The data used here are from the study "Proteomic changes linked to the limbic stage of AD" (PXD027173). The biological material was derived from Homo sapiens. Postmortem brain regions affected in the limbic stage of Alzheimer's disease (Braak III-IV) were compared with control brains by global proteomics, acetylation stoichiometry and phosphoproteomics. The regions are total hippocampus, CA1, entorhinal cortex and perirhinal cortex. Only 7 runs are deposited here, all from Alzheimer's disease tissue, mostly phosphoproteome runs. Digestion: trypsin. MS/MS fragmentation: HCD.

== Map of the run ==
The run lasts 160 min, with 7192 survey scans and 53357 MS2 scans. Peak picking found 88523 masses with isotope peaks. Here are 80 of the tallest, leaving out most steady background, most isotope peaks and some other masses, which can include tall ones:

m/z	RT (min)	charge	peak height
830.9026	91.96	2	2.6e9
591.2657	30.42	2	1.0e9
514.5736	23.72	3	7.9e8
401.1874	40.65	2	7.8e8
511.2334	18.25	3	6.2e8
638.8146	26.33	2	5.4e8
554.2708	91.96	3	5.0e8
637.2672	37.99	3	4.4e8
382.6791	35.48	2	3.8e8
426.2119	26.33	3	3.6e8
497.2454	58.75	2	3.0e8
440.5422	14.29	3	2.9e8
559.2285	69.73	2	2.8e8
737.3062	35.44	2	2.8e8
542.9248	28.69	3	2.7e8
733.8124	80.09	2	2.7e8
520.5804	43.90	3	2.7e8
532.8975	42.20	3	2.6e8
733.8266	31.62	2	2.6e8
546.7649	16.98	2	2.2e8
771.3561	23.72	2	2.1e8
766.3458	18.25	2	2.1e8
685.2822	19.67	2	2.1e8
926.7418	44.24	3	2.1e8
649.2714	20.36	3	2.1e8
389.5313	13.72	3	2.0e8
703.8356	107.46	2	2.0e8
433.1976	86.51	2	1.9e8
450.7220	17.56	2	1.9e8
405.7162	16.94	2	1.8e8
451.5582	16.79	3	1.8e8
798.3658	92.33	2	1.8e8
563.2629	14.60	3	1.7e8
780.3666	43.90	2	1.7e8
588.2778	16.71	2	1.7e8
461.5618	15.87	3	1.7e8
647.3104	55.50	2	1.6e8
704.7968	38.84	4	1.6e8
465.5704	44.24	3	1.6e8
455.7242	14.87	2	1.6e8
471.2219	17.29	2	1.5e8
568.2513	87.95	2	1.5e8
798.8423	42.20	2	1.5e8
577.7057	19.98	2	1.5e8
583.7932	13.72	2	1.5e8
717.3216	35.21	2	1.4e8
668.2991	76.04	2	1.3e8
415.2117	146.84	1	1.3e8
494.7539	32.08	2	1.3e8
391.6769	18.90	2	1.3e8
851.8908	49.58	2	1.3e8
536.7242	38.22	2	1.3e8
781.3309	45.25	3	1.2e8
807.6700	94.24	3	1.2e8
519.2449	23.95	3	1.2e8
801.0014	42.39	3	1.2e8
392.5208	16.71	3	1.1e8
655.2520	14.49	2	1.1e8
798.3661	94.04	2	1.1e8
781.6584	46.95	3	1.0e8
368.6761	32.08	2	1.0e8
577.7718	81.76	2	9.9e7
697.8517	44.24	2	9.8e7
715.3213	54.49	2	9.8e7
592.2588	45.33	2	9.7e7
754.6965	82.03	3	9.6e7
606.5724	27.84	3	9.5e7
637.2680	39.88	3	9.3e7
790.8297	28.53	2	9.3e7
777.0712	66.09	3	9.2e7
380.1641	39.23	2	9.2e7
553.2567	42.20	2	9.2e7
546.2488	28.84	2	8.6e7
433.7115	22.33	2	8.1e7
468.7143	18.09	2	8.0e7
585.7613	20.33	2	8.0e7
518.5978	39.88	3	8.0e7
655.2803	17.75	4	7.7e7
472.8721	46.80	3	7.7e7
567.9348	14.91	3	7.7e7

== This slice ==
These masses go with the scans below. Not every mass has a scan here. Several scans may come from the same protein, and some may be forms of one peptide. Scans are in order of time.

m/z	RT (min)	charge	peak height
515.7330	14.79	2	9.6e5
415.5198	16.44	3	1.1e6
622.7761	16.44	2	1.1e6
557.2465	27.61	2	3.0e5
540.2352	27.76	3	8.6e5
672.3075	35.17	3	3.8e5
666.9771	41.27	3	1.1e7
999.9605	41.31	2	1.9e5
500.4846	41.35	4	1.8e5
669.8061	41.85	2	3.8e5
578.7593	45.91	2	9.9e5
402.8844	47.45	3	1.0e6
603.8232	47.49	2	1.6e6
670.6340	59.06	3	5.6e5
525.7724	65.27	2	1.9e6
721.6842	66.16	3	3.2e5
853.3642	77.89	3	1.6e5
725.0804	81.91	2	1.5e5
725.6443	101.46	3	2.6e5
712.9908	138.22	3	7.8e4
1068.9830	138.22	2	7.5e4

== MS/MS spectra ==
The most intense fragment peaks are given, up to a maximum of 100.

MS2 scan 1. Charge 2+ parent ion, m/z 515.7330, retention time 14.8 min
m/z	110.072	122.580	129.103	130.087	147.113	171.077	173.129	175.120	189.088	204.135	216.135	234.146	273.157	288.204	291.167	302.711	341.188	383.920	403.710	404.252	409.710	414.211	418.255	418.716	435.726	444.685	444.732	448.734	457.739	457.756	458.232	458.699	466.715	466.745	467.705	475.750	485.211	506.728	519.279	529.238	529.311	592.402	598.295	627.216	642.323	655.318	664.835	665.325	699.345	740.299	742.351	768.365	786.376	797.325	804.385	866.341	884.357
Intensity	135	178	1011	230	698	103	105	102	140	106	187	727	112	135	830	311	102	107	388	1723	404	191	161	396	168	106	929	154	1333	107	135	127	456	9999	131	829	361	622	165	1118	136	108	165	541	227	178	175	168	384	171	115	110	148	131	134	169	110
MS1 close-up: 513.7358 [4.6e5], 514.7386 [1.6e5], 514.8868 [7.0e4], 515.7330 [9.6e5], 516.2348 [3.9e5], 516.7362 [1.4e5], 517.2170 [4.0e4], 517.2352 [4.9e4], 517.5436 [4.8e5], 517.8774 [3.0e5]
Fragment annotation: 129.103 = y1-H2O+ | 130.087 = y1-NH3+ | 147.113 = y1+ | 171.077 = TS-H2O internal | 189.088 = TS internal | 216.135 = y2-H2O+ | 234.146 = y2+ | 273.157 = y3-H2O+ | 291.167 = y3+ | 404.252 = y4+ | 414.211 = b4-H3PO4+ | 466.745 = parent-H3PO4++ | 506.728 = parent-H2O++ | 519.279 = y5+ | 529.238 = b5-H3PO4+ | 627.216 = b5+ | 642.323 = b6-H3PO4+ | 699.345 = b7-H3PO4+ | 740.299 = b6+ | 786.376 = b8-H3PO4+ | 797.325 = b7+ | 866.341 = b8-H2O+ | 884.357 = b8+
Shortlist:
1. RS[+79.9663]TSDIGSK [about even]
2. RSTS[+79.9663]DIGSK [less likely]
3. RST[+79.9663]SDIGSK [less likely]
Same sequence; the site is what is uncertain.
From: UPF0606 protein KIAA1549L (KIAA1549L, Q6ZVL6)

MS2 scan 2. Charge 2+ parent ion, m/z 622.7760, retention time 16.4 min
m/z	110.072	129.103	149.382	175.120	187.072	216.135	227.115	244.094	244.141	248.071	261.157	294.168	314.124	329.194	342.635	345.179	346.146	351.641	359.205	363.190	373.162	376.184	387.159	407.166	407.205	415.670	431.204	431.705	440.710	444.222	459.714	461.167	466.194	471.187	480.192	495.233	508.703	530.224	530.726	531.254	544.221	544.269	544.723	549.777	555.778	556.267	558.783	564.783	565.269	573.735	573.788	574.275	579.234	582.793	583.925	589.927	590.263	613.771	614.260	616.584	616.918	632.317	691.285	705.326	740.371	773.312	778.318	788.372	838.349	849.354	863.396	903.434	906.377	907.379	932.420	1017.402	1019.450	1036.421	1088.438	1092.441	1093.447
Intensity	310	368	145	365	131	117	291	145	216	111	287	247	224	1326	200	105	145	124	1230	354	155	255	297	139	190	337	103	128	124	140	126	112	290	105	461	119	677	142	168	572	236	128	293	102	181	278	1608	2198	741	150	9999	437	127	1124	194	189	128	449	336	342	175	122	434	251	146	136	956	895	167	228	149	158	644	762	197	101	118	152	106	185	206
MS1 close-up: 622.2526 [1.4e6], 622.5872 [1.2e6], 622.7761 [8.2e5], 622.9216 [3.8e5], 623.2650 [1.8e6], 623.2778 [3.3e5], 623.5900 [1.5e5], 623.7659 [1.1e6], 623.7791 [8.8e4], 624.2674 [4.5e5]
Fragment annotation: 175.120 = y1+ | 227.115 = b2-NH3+ | 244.141 = b2+ | 359.205 = y3+ | 407.205 = b3+ | 573.788 = parent-H3PO4++ | 613.771 = parent-H2O++ | 614.260 = parent-NH3++ | 632.317 = b5+ | 740.371 = y7-H3PO4+ | 788.372 = b7-H3PO4+ | 838.349 = y7+ | 903.434 = y8-H3PO4+
Shortlist:
1. SRYPQSS[+79.9663]PSR [highly likely]
2. SRYPQS[+79.9663]SPSR [less likely]
Same sequence; the site is what is uncertain.
From: UPF0606 protein KIAA1549L (KIAA1549L, Q6ZVL6)

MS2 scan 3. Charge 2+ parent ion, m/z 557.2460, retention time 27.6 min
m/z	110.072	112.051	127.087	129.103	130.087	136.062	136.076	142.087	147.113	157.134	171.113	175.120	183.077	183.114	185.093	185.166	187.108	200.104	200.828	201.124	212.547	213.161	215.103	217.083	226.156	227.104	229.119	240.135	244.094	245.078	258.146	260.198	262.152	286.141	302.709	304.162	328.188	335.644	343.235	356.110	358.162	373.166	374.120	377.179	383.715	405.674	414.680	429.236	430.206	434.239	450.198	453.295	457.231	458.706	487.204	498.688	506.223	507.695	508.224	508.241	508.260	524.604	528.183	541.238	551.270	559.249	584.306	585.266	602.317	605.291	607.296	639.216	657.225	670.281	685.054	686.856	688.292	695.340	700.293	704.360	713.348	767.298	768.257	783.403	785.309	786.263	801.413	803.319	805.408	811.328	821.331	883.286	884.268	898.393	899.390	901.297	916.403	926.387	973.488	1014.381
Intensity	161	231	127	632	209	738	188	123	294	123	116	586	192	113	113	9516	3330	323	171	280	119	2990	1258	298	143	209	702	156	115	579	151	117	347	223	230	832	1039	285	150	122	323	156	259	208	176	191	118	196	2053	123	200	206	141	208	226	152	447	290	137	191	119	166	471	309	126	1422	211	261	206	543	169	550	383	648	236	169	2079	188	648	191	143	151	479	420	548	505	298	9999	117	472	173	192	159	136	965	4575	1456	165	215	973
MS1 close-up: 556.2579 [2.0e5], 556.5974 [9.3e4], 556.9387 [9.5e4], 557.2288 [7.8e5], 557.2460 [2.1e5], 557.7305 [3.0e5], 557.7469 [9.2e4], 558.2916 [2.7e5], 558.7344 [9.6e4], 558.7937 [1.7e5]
Fragment annotation: 129.103 = y1-H2O+ | 130.087 = y1-NH3+ | 147.113 = y1+ | 187.108 = a2+ | 215.103 = b2+ | 258.146 = a3+ | 260.198 = y2+ | 286.141 = b3+ | 343.235 = y3-H3PO4+ | 405.674 = y7-H2O++ | 414.680 = y7++ | 450.198 = y8++ | 508.260 = parent-H3PO4++ | 585.266 = y5+ | 602.317 = y6-H3PO4+ | 700.293 = y6+ | 801.413 = y8-H3PO4+ | 811.328 = y7-NH3+ | 899.390 = y8+
Shortlist:
1. DVAQDGST[+79.9663]IK [about even]
2. DVAQDGS[+79.9663]TIK [about even]
Same sequence; the site is what is uncertain.
From: UPF0606 protein KIAA1549L (KIAA1549L, Q6ZVL6)

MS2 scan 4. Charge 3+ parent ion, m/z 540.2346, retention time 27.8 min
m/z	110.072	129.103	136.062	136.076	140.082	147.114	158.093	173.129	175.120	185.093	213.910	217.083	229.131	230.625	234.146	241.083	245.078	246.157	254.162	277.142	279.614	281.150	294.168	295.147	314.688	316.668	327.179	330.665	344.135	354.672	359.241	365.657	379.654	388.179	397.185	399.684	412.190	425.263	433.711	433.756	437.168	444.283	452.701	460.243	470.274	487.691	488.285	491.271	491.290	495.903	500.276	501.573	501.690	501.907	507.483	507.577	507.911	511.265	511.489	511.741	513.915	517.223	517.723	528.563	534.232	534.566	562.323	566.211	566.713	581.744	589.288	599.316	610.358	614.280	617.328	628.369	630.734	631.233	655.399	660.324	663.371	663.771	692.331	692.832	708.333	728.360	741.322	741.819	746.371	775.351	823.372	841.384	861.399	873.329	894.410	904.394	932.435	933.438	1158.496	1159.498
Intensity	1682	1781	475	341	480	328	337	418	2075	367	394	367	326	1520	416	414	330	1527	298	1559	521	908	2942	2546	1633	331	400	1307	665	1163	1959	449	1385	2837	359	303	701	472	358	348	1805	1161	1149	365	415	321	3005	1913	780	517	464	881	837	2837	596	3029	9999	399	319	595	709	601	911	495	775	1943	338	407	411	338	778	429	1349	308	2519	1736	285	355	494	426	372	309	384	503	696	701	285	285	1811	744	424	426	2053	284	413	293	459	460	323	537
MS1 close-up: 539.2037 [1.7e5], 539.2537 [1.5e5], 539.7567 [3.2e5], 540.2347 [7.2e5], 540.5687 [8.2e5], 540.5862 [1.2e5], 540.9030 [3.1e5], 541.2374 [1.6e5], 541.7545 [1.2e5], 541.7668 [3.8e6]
Fragment annotation: 110.072 = imm. H | 158.093 = y1-NH3+ | 175.120 = y1+ | 217.083 = DE-CO internal | 229.131 = y2-NH3+ | 230.625 = b4-H3PO4++ | 245.078 = DE internal | 246.157 = y2+ | 254.162 = RP internal | 277.142 = b2-NH3+ | 279.614 = b4++ | 294.168 = b2+ | 295.147 = b5-H3PO4++ | 330.665 = b6-H3PO4++ | 344.135 = b5++ | 359.241 = y3+ | 379.654 = b6++ | 388.179 = b7-H3PO4++ | 437.168 = b7++ | 452.701 = b8-H3PO4++ | 460.243 = b4-H3PO4+ | 470.274 = y4-H2O+ | 488.285 = y4+ | 501.690 = b8++ | 507.577 = parent-H3PO4+++ | 517.223 = b9-H3PO4++ | 534.232 = parent-H2O+++ | 566.211 = b9++ | 566.713 = b9++ M+1 | 581.744 = b10-H3PO4++ | 589.288 = b5-H3PO4+ | 599.316 = y5-H2O+ | 614.280 = y11-H3PO4++ | 617.328 = y5+ | 630.734 = b10++ | 631.233 = b10++ M+1 | 660.324 = b6-H3PO4+ | 692.331 = y12-H3PO4++ | 692.832 = y12-H3PO4++ M+1 | 728.360 = y6-H2O+ | 741.322 = y12++ | 741.819 = y12++ M+1 | 746.371 = y6+ | 775.351 = b7-H3PO4+ | 861.399 = y7+ | 873.329 = b7+ | 904.394 = b8-H3PO4+ | 932.435 = y8+ | 933.438 = y8+ M+1
Shortlist:
1. HRPS[+79.9663]EADEEELAR [almost certain]
From: AP-3 complex subunit delta-1 (AP3D1, O14617)

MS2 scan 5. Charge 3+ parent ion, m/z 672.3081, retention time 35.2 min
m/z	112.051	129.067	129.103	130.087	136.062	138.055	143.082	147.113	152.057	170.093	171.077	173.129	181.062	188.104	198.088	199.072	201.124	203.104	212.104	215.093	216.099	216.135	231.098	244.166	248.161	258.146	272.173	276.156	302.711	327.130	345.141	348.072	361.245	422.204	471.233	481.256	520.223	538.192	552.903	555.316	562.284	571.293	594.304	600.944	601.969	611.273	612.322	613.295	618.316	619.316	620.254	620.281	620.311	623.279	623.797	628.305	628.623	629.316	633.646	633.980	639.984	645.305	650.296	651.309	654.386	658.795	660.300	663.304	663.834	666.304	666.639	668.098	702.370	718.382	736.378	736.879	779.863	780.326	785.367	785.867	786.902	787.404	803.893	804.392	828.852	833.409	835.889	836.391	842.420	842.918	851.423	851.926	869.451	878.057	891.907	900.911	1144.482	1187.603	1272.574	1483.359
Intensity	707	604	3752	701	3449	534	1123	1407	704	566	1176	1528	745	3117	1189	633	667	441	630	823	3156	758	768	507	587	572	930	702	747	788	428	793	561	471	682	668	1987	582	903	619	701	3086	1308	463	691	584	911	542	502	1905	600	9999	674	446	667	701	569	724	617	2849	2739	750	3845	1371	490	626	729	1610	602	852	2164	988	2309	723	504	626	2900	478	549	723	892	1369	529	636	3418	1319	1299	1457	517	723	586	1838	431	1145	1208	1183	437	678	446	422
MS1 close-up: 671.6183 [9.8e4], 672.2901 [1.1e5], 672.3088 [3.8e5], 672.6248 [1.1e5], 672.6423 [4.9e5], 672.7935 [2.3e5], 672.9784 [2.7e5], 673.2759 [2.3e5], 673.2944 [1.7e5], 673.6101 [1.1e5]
Fragment annotation: 129.103 = y1-H2O+ | 130.087 = y1-NH3+ | 147.113 = y1+ | 188.104 = a2+ | 198.088 = b2-H2O+ | 199.072 = b2-NH3+ | 216.099 = b2+ | 258.146 = y2-H2O+ | 276.156 = y2+ | 327.130 = b3-H2O+ | 345.141 = b3+ | 481.256 = y8++ | 555.316 = y5-CH4SO+ | 594.304 = y10++ | 619.316 = y5+ | 654.386 = y6-CH4SO+ | 666.304 = parent-H2O+++ | 666.639 = parent-NH3+++ | 718.382 = y6+ | 736.378 = y13-H3PO4++ | 736.879 = y13-H3PO4++ M+1 | 785.367 = y13++ | 785.867 = y13++ M+1 | 786.902 = y14-H3PO4++ | 787.404 = y14-H3PO4++ M+1 | 803.893 = y14-CH4SO++ | 804.392 = y14-CH4SO++ M+1 | 833.409 = y7+ | 835.889 = y14++ | 836.391 = y14++ M+1 | 851.423 = y15-H3PO4++ | 891.907 = y15-NH3++ | 1187.603 = y10+
Shortlist:
1. NTETSKS[+79.9663]PEKDVPM[+15.9949]VEK [more likely than not]
2. NTETS[+79.9663]KSPEKDVPM[+15.9949]VEK [less likely]
Same sequence; the site is what is uncertain.
From: AP-3 complex subunit delta-1 (AP3D1, O14617)

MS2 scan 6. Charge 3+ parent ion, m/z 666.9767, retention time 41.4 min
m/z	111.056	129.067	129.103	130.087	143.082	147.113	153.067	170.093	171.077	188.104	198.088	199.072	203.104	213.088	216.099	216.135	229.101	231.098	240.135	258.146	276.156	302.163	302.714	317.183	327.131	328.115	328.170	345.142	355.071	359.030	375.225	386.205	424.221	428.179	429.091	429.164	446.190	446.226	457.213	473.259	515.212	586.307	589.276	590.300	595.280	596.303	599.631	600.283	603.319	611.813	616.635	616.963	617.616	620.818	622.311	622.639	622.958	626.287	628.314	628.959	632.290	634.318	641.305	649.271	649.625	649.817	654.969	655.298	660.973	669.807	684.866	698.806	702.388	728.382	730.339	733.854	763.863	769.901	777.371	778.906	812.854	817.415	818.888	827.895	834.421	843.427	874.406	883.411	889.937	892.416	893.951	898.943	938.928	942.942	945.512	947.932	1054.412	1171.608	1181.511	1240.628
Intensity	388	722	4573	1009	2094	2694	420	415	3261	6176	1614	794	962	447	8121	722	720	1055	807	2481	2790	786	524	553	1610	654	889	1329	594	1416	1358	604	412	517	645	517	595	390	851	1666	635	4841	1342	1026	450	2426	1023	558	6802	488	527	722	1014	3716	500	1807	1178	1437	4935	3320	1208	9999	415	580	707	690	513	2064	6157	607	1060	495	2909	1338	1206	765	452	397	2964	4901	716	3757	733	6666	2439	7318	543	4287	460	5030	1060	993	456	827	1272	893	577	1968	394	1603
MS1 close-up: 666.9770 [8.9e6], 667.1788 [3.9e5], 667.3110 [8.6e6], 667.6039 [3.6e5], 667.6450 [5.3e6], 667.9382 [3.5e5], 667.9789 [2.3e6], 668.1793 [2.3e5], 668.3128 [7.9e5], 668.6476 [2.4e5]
Fragment annotation: 129.103 = y1-H2O+ | 130.087 = y1-NH3+ | 147.113 = y1+ | 188.104 = a2+ | 198.088 = b2-H2O+ | 199.072 = b2-NH3+ | 203.104 = TE-CO internal | 213.088 = TE-H2O internal | 216.099 = b2+ | 216.135 = SK internal | 229.101 = PM internal | 231.098 = TE internal | 258.146 = y2-H2O+ | 276.156 = y2+ | 302.163 = y5++ | 317.183 = TSK internal | 327.131 = b3-H2O+ | 328.115 = b3-NH3+ | 328.170 = VPM internal | 345.142 = b3+ | 375.225 = y3+ | 428.179 = b4-H2O+ | 429.164 = b4-NH3+ | 446.190 = b4+ | 446.226 = ETSK internal | 457.213 = PMVE internal | 473.259 = y8++ | 515.212 = b5-H2O+ | 586.307 = y10++ | 595.280 = y15+++ | 600.283 = b11-H3PO4++ | 603.319 = y5+ | 620.818 = y11-H3PO4++ | 628.959 = y16+++ | 634.318 = parent-H3PO4+++ | 649.271 = b11++ | 649.817 = b12-H3PO4++ | 660.973 = parent-H2O+++ | 669.807 = y11++ | 684.866 = y12-H3PO4++ | 698.806 = b12++ | 702.388 = y6+ | 728.382 = y13-H3PO4++ | 730.339 = b7-H3PO4+ | 733.854 = y12++ | 763.863 = b14-H3PO4++ | 777.371 = y13++ | 778.906 = y14-H3PO4++ | 812.854 = b14++ | 817.415 = y7+ | 818.888 = y14-H2O++ | 827.895 = y14++ | 843.427 = y15-H3PO4++ | 883.411 = y15-H2O++ | 892.416 = y15++ | 893.951 = y16-H3PO4++ | 942.942 = y16++ | 945.512 = y8+ | 1054.412 = b9+ | 1171.608 = y10+ | 1240.628 = y11-H3PO4+
Shortlist:
1. NTETSKS[+79.9663]PEKDVPMVEK [almost certain]
From: AP-3 complex subunit delta-1 (AP3D1, O14617)

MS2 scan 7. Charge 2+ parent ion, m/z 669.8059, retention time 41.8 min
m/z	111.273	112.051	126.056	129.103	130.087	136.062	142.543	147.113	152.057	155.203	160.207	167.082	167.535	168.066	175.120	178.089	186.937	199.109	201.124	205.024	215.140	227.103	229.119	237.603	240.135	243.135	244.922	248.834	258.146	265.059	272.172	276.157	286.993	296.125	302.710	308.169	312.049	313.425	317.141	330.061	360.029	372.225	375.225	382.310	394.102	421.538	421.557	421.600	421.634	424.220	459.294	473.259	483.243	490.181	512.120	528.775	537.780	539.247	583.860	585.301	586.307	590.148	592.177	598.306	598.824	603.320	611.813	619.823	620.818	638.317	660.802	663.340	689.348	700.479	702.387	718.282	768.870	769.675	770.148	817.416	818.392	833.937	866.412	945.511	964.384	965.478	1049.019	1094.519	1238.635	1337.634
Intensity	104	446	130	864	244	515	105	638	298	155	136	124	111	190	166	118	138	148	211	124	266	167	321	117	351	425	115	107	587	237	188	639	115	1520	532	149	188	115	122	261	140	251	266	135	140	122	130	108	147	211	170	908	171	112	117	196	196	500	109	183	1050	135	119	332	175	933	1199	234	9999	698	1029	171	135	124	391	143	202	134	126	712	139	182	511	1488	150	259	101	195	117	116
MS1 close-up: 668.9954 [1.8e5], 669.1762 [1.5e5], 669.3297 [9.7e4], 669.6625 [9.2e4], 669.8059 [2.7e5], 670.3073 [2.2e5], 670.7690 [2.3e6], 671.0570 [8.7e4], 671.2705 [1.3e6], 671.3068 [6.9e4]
Relative to scan 6, the neutral mass is about 660.31 Da lighter. Recurring here: that scan's y2+, y3+, y5+, y6+, y7+, y8+, y8++ and y10++. Shifted by that mass: that scan's b9+ to 394.102 (b3+ here).
Fragment annotation: 129.103 = y1-H2O+ | 130.087 = y1-NH3+ | 147.113 = y1+ | 167.082 = b2-H3PO4+ | 199.109 = PE-CO internal | 201.124 = VE-CO internal | 227.103 = PE internal | 229.119 = VE internal | 258.146 = y2-H2O+ | 265.059 = b2+ | 276.157 = y2+ | 296.125 = b3-H3PO4+ | 375.225 = y3+ | 394.102 = b3+ | 424.220 = b4-H3PO4+ | 473.259 = y8++ | 483.243 = b9-H3PO4++ | 528.775 = y9-H2O++ | 537.780 = y9++ | 539.247 = b5-H3PO4+ | 586.307 = y10++ | 603.320 = y5+ | 620.818 = parent-H3PO4++ | 638.317 = b6-H3PO4+ | 660.802 = parent-H2O++ | 702.387 = y6+ | 718.282 = b6-H2O+ | 817.416 = y7+ | 866.412 = b8-H3PO4+ | 945.511 = y8+ | 964.384 = b8+ | 965.478 = b9-H3PO4+ | 1094.519 = b10-H3PO4+
Shortlist:
1. S[+79.9663]PEKDVPMVEK [almost certain]
From: AP-3 complex subunit delta-1 (AP3D1, O14617)

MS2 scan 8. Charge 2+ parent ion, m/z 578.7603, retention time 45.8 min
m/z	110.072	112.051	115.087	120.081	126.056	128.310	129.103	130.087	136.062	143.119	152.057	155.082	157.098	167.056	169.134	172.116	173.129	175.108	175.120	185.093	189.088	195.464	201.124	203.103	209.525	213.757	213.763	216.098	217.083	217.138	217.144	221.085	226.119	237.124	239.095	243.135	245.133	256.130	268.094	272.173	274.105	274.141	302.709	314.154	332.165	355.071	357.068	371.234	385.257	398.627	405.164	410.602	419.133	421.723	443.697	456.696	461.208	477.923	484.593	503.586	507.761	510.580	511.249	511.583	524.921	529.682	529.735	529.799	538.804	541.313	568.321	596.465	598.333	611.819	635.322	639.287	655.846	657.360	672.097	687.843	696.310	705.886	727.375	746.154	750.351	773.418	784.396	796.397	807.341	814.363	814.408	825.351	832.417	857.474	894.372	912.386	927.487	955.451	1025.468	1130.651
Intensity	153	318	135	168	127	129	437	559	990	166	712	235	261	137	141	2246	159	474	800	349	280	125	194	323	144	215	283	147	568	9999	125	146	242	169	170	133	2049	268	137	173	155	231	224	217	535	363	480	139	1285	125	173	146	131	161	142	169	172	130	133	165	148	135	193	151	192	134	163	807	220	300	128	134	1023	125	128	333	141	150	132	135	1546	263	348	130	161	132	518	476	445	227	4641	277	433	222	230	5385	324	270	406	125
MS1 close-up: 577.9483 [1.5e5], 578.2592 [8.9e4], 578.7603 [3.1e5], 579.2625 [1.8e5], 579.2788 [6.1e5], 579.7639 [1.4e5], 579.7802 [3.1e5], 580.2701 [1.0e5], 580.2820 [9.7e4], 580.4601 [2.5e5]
Fragment annotation: 173.129 = IS-CO internal | 175.120 = y1+ | 189.088 = SE-CO internal | 201.124 = IS internal | 217.083 = SE internal | 217.138 = a2+ | 245.133 = b2+ | 274.105 = SEG internal | 314.154 = b3-H2O+ | 332.165 = b3+ | 385.257 = y3+ | 456.696 = y8++ | 461.208 = b4+ | 541.313 = y5-H3PO4+ | 598.333 = y6-H3PO4+ | 639.287 = y5+ | 696.310 = y6+ | 727.375 = y7-H3PO4+ | 807.341 = y7-H2O+ | 814.408 = y8-H3PO4+ | 825.351 = y7+ | 894.372 = y8-H2O+ | 912.386 = y8+ | 927.487 = y9-H3PO4+ | 1025.468 = y9+
Shortlist:
1. MISEGSS[+79.9663]PIR [more likely than not]
2. MISEGS[+79.9663]SPIR [less likely]
Same sequence; the site is what is uncertain.
From: C-Jun-amino-terminal kinase-interacting protein 2 (MAPK8IP2, Q13387)

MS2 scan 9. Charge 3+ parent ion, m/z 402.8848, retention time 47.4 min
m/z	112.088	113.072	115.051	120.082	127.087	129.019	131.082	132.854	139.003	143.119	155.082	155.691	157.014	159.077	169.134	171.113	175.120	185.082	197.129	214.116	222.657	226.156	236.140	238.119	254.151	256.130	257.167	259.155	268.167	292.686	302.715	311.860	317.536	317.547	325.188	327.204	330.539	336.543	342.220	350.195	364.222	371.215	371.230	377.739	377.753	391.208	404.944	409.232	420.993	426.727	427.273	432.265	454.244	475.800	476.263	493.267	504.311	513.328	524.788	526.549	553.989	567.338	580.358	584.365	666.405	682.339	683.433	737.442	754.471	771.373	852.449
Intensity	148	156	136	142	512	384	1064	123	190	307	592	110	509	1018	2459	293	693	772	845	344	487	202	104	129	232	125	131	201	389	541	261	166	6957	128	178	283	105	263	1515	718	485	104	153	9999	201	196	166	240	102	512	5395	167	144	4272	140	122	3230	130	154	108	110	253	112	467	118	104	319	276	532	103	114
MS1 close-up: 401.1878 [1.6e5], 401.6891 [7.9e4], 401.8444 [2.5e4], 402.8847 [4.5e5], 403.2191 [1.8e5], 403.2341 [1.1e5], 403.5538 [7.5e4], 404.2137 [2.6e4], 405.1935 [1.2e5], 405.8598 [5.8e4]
Fragment annotation: 112.088 = imm. R-NH3 | 127.087 = GP-CO internal | 131.082 = a2+ | 143.119 = VA-CO internal | 155.082 = GP internal | 159.077 = b2+ | 169.134 = PV-CO internal | 171.113 = VA internal | 175.120 = y1+ | 197.129 = PV internal | 222.657 = y3++ | 238.119 = b3-H2O+ | 254.151 = GPV internal | 256.130 = b3+ | 257.167 = y4-H3PO4++ | 268.167 = PVA internal | 292.686 = y5-H3PO4++ | 325.188 = GPVA internal | 342.220 = y6-H3PO4++ | 350.195 = y9+++ | 377.739 = y7-H3PO4++ | 391.208 = y6++ | 426.727 = y7++ | 475.800 = y9-H3PO4++ | 476.263 = y8++ | 504.311 = y10-H3PO4++ | 513.328 = y4-H3PO4+ | 524.788 = y9++ | 584.365 = y5-H3PO4+ | 682.339 = y5+ | 683.433 = y6-H3PO4+ | 754.471 = y7-H3PO4+ | 852.449 = y7+
Shortlist:
1. TGPVAVAS[+79.9663]LRR [almost certain]
From: UPF0606 protein KIAA1549L (KIAA1549L, Q6ZVL6)

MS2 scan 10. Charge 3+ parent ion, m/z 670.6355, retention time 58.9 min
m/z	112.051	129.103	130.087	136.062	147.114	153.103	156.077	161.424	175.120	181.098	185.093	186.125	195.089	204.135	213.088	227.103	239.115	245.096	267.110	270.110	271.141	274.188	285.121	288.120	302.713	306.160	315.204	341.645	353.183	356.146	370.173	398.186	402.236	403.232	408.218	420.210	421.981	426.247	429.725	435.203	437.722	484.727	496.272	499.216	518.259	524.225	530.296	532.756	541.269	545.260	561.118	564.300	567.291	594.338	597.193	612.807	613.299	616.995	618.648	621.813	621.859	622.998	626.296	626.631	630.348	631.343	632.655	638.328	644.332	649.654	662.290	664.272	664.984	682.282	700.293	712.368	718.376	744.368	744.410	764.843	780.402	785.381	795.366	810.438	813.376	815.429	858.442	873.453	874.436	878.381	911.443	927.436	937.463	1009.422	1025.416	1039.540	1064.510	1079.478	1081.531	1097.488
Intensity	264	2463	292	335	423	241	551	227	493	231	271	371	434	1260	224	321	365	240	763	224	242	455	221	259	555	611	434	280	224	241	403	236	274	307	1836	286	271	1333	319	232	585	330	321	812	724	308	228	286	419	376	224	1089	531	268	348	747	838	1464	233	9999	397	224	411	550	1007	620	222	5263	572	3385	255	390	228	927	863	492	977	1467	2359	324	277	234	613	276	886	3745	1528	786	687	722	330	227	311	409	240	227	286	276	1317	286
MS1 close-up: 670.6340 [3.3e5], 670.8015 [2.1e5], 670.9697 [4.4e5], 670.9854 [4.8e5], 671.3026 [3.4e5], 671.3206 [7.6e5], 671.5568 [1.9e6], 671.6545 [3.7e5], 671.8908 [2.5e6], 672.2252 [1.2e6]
Fragment annotation: 175.120 = y1+ | 195.089 = b2+ | 274.188 = y2+ | 341.645 = b7-H2O++ | 398.186 = b8-H2O++ | 403.232 = y3+ | 408.218 = y7++ | 518.259 = y4+ | 631.343 = y5+ | 682.282 = b7-H2O+ | 700.293 = b7+ | 718.376 = y6+ | 785.381 = a8+ | 795.366 = b8-H2O+ | 813.376 = b8+ | 815.429 = y7+ | 1097.488 = b11-H3PO4+
Shortlist:
1. GHSETSTLS[+79.9663]SQPSIDEVR [about even]
2. GHSETSTLSS[+79.9663]QPSIDEVR [less likely]
Same sequence; the site is what is uncertain.
From: UPF0606 protein KIAA1549L (KIAA1549L, Q6ZVL6)

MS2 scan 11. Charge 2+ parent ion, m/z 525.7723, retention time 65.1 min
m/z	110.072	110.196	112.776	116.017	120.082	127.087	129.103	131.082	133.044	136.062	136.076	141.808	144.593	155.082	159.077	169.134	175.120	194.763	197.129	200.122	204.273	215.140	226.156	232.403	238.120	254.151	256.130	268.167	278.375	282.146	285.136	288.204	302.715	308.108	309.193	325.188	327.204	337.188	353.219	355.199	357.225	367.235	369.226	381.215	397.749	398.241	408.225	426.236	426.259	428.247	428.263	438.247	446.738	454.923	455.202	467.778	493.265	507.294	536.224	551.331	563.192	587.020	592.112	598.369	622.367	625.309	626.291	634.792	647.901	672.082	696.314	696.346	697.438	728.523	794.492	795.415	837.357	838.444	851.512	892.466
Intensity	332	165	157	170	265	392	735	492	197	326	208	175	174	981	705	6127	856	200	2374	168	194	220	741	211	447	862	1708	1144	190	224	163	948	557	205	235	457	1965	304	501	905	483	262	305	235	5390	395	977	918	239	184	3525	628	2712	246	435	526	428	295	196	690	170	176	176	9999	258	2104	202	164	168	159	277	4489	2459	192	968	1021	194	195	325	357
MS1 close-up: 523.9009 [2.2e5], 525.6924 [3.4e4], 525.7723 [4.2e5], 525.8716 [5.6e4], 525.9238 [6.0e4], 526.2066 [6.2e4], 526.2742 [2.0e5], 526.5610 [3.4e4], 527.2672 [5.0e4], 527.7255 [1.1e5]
Relative to scan 9, the neutral mass is about 156.10 Da lighter. Recurring here: that scan's b2+, b3+ and y1+. Shifted by that mass, divided by the ion's charge: scan 9's y7+ to 696.346 (y6+ here), y9++ to 446.738 (y8++ here).
Fragment annotation: 127.087 = GP-CO internal | 131.082 = a2+ | 155.082 = GP internal | 159.077 = b2+ | 169.134 = PV-CO internal | 175.120 = y1+ | 197.129 = PV internal | 238.120 = b3-H2O+ | 254.151 = GPV internal | 256.130 = b3+ | 268.167 = PVA internal | 288.204 = y2+ | 325.188 = GPVA internal | 327.204 = a4+ | 337.188 = b4-H2O+ | 355.199 = b4+ | 357.225 = y3-H3PO4+ | 367.235 = PVAV internal | 397.749 = y8-H3PO4++ | 398.241 = a5+ | 408.225 = b5-H2O+ | 426.236 = b5+ | 426.259 = y9-H3PO4++ | 428.263 = y4-H3PO4+ | 446.738 = y8++ | 455.202 = y3+ | 507.294 = b6-H2O+ | 598.369 = y6-H3PO4+ | 625.309 = y5+ | 696.346 = y6+ | 697.438 = y7-H3PO4+ | 794.492 = y8-H3PO4+ | 795.415 = y7+ | 851.512 = y9-H3PO4+ | 892.466 = y8+
Shortlist:
1. TGPVAVAS[+79.9663]LR [almost certain]
From: UPF0606 protein KIAA1549L (KIAA1549L, Q6ZVL6)

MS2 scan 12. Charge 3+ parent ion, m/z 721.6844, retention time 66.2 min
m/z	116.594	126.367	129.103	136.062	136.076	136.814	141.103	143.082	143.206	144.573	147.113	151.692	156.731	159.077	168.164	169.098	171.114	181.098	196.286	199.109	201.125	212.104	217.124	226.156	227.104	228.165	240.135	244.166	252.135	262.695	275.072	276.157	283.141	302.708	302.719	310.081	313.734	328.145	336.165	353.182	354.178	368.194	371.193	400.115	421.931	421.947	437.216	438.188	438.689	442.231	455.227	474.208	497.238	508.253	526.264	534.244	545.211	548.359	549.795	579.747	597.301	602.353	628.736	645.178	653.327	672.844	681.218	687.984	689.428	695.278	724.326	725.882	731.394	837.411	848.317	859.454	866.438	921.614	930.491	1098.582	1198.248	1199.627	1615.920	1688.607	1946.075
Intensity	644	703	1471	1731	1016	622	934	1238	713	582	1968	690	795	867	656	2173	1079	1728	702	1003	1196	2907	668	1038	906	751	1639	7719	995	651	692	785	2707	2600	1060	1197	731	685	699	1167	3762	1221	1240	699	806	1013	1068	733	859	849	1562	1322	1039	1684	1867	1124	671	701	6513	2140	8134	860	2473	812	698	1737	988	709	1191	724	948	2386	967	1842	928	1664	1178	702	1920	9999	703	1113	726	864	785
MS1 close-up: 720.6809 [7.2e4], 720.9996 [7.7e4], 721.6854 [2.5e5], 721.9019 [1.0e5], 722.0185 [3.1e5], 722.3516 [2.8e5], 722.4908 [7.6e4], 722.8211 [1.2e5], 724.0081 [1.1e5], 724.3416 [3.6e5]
Fragment annotation: 129.103 = y1-H2O+ | 141.103 = AP-CO internal | 143.082 = b2+ | 147.113 = y1+ | 159.077 = GT internal | 169.098 = AP internal | 171.114 = PT-CO internal | 181.098 = PT-H2O internal | 199.109 = PT internal | 212.104 = b3-H3PO4+ | 226.156 = y2-H2O+ | 240.135 = AAP internal | 244.166 = y2+ | 283.141 = b4-H3PO4+ | 310.081 = b3+ | 354.178 = b5-H3PO4+ | 368.194 = PAAQ internal | 371.193 = PTAT internal | 455.227 = b6-H3PO4+ | 497.238 = PAAQE internal | 526.264 = b7-H3PO4+ | 549.795 = y11++ | 597.301 = b8-H3PO4+ | 602.353 = y6+ | 695.278 = b8+ | 725.882 = y15-H2O++ | 731.394 = y7+ | 859.454 = y8+ | 866.438 = b11-H3PO4+ | 930.491 = y9+ | 1098.582 = y11+ | 1199.627 = y12+
Shortlist:
1. AAS[+79.9663]AATAAPTATPAAQESGTIPK [highly likely]
From: Alkyldihydroxyacetonephosphate synthase, peroxisomal (AGPS, O00116)

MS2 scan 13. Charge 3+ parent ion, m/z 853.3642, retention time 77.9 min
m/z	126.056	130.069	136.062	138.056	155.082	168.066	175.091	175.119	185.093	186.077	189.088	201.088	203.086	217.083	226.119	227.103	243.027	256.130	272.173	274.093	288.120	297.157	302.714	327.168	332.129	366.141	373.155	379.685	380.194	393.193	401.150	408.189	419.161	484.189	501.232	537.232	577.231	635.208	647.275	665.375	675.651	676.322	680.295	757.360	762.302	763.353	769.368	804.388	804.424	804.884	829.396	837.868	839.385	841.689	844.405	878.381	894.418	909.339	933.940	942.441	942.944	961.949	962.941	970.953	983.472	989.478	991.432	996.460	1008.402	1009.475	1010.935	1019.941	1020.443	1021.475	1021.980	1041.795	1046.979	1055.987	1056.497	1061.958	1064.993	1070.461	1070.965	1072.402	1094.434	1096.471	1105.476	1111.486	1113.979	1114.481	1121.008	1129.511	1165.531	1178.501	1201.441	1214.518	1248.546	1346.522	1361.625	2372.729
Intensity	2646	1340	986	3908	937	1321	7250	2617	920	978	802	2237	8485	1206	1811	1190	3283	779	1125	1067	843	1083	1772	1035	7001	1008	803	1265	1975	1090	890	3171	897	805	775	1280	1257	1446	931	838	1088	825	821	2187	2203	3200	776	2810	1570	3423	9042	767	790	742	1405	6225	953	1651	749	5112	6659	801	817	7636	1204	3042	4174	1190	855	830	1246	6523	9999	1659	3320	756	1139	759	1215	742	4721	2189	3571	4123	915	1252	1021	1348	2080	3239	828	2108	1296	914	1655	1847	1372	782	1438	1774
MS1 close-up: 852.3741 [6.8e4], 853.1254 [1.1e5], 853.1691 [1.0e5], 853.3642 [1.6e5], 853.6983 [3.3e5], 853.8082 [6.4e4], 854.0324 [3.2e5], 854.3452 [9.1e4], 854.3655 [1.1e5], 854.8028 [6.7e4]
Fragment annotation: 155.082 = GP internal | 175.091 = a2+ | 175.119 = y1+ | 189.088 = ST internal | 201.088 = AE internal | 203.086 = b2+ | 217.083 = ES internal | 227.103 = PE internal | 256.130 = TGP internal | 288.120 = AES internal | 297.157 = PAQ internal | 332.129 = b3+ | 393.193 = y3+ | 401.150 = b4-H2O+ | 419.161 = b4+ | 577.231 = b6+ | 769.368 = y6+ | 829.396 = y15-H3PO4++ | 878.381 = y15++ | 942.441 = y17-H3PO4++ | 942.944 = y17-H3PO4++ M+1 | 970.953 = y18-H3PO4++ | 991.432 = y17++ | 996.460 = y9-H3PO4+ | 1010.935 = y18-H2O++ | 1019.941 = y18++ | 1020.443 = y18++ M+1 | 1021.475 = y19-H3PO4++ | 1021.980 = y19-H3PO4++ M+1 | 1061.958 = y19-NH3++ | 1064.993 = y20-H3PO4++ | 1070.461 = y19++ | 1070.965 = y19++ M+1 | 1094.434 = y9+ | 1105.476 = y20-NH3++ | 1111.486 = y10-H3PO4+ | 1113.979 = y20++ | 1114.481 = y20++ M+1 | 1129.511 = y21-H3PO4++ | 1178.501 = y21++ | 1248.546 = y11-H3PO4+ | 1346.522 = y11+ | 1361.625 = y12-H3PO4+
Shortlist:
1. MAESTGPEPAQLHDSAS[+79.9663]FTQMSR [about even]
2. MAESTGPEPAQLHDS[+79.9663]ASFTQMSR [less likely]
Same sequence; the site is what is uncertain.
From: UPF0606 protein KIAA1549L (KIAA1549L, Q6ZVL6)

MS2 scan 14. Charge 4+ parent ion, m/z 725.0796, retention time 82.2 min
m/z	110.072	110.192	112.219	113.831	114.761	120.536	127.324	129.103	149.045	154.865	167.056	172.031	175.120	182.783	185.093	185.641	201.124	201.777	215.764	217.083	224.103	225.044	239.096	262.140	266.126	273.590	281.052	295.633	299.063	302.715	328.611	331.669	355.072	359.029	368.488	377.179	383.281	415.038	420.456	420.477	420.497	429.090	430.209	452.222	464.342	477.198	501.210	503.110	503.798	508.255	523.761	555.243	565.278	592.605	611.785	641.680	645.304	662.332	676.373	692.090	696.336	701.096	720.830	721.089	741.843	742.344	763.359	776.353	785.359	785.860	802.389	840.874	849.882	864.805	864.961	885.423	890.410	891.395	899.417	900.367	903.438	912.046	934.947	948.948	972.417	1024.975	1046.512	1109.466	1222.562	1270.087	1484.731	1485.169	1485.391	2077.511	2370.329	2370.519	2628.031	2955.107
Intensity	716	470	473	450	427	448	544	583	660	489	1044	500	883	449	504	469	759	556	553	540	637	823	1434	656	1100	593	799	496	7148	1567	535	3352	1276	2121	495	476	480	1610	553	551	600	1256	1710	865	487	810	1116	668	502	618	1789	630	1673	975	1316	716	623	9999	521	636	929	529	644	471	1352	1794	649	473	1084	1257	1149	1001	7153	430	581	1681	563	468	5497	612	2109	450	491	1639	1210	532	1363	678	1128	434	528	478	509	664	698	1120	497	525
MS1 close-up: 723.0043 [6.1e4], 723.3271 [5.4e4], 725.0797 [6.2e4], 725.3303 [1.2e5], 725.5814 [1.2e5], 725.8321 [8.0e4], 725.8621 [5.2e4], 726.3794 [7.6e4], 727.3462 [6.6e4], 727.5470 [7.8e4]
Fragment annotation: 110.072 = imm. H | 175.120 = y1+ | 201.124 = VT internal | 217.083 = SE internal | 266.126 = b2+ | 331.669 = y6++ | 452.222 = y9-H3PO4++ | 477.198 = PYSE internal | 501.210 = y9++ | 508.255 = y4+ | 555.243 = b10++ | 565.278 = y5+ | 611.785 = b11++ | 645.304 = y6-NH3+ | 662.332 = y6+ | 720.830 = parent-NH3++++ | 741.843 = b13++ | 742.344 = b13++ M+1 | 776.353 = b14-H2O++ | 785.359 = b14++ | 785.860 = b14++ M+1 | 802.389 = y8-H3PO4+ | 840.874 = b15-H2O++ | 849.882 = b15++ | 890.410 = b16-H2O++ | 899.417 = b16++ | 900.367 = y8+ | 903.438 = y9-H3PO4+ | 948.948 = b17++ | 972.417 = b9+ | 1222.562 = b11+
Shortlist:
1. HQEAYGSAQHLPYSEVVTS[+79.9663]APGTMTR [almost certain]
From: UPF0606 protein KIAA1549L (KIAA1549L, Q6ZVL6)

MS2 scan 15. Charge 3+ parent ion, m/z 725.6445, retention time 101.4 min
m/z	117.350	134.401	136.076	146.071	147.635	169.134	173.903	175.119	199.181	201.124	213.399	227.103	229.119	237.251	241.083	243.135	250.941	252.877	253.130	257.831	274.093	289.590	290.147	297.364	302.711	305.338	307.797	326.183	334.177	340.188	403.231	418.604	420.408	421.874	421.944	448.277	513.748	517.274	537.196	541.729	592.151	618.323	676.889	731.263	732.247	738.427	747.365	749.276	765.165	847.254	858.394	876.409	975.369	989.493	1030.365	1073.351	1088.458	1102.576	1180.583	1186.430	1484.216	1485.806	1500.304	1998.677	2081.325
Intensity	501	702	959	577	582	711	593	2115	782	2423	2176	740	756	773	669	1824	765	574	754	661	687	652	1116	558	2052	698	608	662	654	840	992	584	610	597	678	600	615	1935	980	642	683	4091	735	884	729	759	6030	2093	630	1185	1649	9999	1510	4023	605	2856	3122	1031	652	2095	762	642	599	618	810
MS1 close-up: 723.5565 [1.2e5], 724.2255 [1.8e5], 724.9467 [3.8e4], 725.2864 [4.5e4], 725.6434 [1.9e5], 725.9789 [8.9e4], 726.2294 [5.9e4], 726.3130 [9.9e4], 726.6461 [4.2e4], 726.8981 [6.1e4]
Fragment annotation: 136.076 = imm. Y | 175.119 = y1+ | 201.124 = ID-CO internal | 227.103 = EP internal | 229.119 = ID internal | 243.135 = EI internal | 290.147 = y2+ | 340.188 = PEI internal | 403.231 = y3+ | 517.274 = y4+ | 537.196 = b5+ | 618.323 = y5+ | 747.365 = y6+ | 749.276 = b7-H3PO4+ | 847.254 = b7+ | 858.394 = y7-H2O+ | 876.409 = y7+ | 975.369 = b9-H3PO4+ | 989.493 = y8+ | 1073.351 = b9+ | 1088.458 = b10-H3PO4+ | 1102.576 = y9+ | 1186.430 = b10+
Shortlist:
1. NSGYDT[+79.9663]EPEIIEETNIDR [more likely than not]
2. NS[+79.9663]GYDTEPEIIEETNIDR [less likely]
Same sequence; the site is what is uncertain.
From: UPF0606 protein KIAA1549L (KIAA1549L, Q6ZVL6)

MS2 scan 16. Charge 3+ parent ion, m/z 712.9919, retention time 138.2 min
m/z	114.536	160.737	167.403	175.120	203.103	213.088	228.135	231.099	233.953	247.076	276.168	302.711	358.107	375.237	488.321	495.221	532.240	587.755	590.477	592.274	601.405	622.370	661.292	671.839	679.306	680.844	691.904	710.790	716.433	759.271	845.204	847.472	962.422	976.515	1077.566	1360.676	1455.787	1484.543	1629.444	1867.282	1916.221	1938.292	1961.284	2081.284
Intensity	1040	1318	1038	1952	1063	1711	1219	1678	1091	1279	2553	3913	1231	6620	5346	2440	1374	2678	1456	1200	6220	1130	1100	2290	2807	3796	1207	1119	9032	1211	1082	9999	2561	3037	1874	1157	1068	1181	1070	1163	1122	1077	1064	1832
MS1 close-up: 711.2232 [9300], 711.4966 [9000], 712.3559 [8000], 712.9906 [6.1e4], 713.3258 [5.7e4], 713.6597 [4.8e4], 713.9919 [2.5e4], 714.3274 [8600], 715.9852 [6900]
Fragment annotation: 175.120 = y1+ | 203.103 = ET-CO internal | 213.088 = ET-H2O internal | 228.135 = LN internal | 231.099 = ET internal | 247.076 = MD internal | 276.168 = y2+ | 375.237 = y3+ | 488.321 = y4+ | 495.221 = b5-H3PO4+ | 592.274 = b6-H3PO4+ | 601.405 = y5+ | 671.839 = y12-H2O++ | 679.306 = b7-H3PO4+ | 680.844 = y12++ | 716.433 = y6+ | 759.271 = b7-H2O+ | 847.472 = y7+ | 962.422 = b10-H3PO4+ | 976.515 = y8+ | 1077.566 = y9+ | 1360.676 = y12+
Shortlist:
1. [-17.0265]-QSLNS[+79.9663]PSPGETEMDLLVTR [highly likely]
2. [-17.0265]-QS[+79.9663]LNSPSPGETEMDLLVTR [less likely]
Same sequence; the site is what is uncertain.
From: UPF0606 protein KIAA1549L (KIAA1549L, Q6ZVL6)

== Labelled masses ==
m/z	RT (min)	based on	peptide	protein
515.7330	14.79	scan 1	RS[+79.9663]TSDIGSK (site uncertain)	KIAA1549L
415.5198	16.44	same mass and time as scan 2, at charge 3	SRYPQSS[+79.9663]PSR (site uncertain)	KIAA1549L
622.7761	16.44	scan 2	SRYPQSS[+79.9663]PSR (site uncertain)	KIAA1549L
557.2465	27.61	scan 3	DVAQDGST[+79.9663]IK (site uncertain)	KIAA1549L
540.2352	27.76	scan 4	HRPS[+79.9663]EADEEELAR	AP3D1
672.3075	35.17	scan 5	NTETSKS[+79.9663]PEKDVPM[+15.9949]VEK (site uncertain)	AP3D1
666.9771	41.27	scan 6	NTETSKS[+79.9663]PEKDVPMVEK	AP3D1
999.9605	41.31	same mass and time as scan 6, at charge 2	NTETSKS[+79.9663]PEKDVPMVEK	AP3D1
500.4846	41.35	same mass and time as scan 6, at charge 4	NTETSKS[+79.9663]PEKDVPMVEK	AP3D1
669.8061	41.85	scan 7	S[+79.9663]PEKDVPMVEK	AP3D1
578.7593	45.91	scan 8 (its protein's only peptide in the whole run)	MISEGSS[+79.9663]PIR (site uncertain)	MAPK8IP2 (rests on one peptide)
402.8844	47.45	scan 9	TGPVAVAS[+79.9663]LRR	KIAA1549L
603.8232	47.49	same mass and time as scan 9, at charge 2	TGPVAVAS[+79.9663]LRR	KIAA1549L
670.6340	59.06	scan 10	GHSETSTLS[+79.9663]SQPSIDEVR (site uncertain)	KIAA1549L
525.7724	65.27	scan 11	TGPVAVAS[+79.9663]LR	KIAA1549L
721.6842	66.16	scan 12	AAS[+79.9663]AATAAPTATPAAQESGTIPK	AGPS
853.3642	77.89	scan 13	MAESTGPEPAQLHDSAS[+79.9663]FTQMSR (site uncertain)	KIAA1549L
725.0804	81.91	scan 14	HQEAYGSAQHLPYSEVVTS[+79.9663]APGTMTR	KIAA1549L
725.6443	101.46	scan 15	NSGYDT[+79.9663]EPEIIEETNIDR (site uncertain)	KIAA1549L
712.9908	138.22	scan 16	[-17.0265]-QSLNS[+79.9663]PSPGETEMDLLVTR (site uncertain)	KIAA1549L
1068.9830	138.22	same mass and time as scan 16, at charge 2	[-17.0265]-QSLNS[+79.9663]PSPGETEMDLLVTR (site uncertain)	KIAA1549L

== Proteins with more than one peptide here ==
- Scans 1, 2, 3, 9, 10, 11, 13, 14, 15 and 16: 10 peptides of UPF0606 protein KIAA1549L (KIAA1549L, Q6ZVL6). These scans cover residues 1268-1277, 1475-1493, 1502-1519, 1534-1551, 1575-1600, 1646-1664, 1667-1689 and 1769-1778 of its 1849 residues.
- Scans 4, 5, 6 and 7: 3 peptides of AP-3 complex subunit delta-1 (AP3D1, O14617). These scans cover residues 655-667 and 823-839 of its 1153 residues.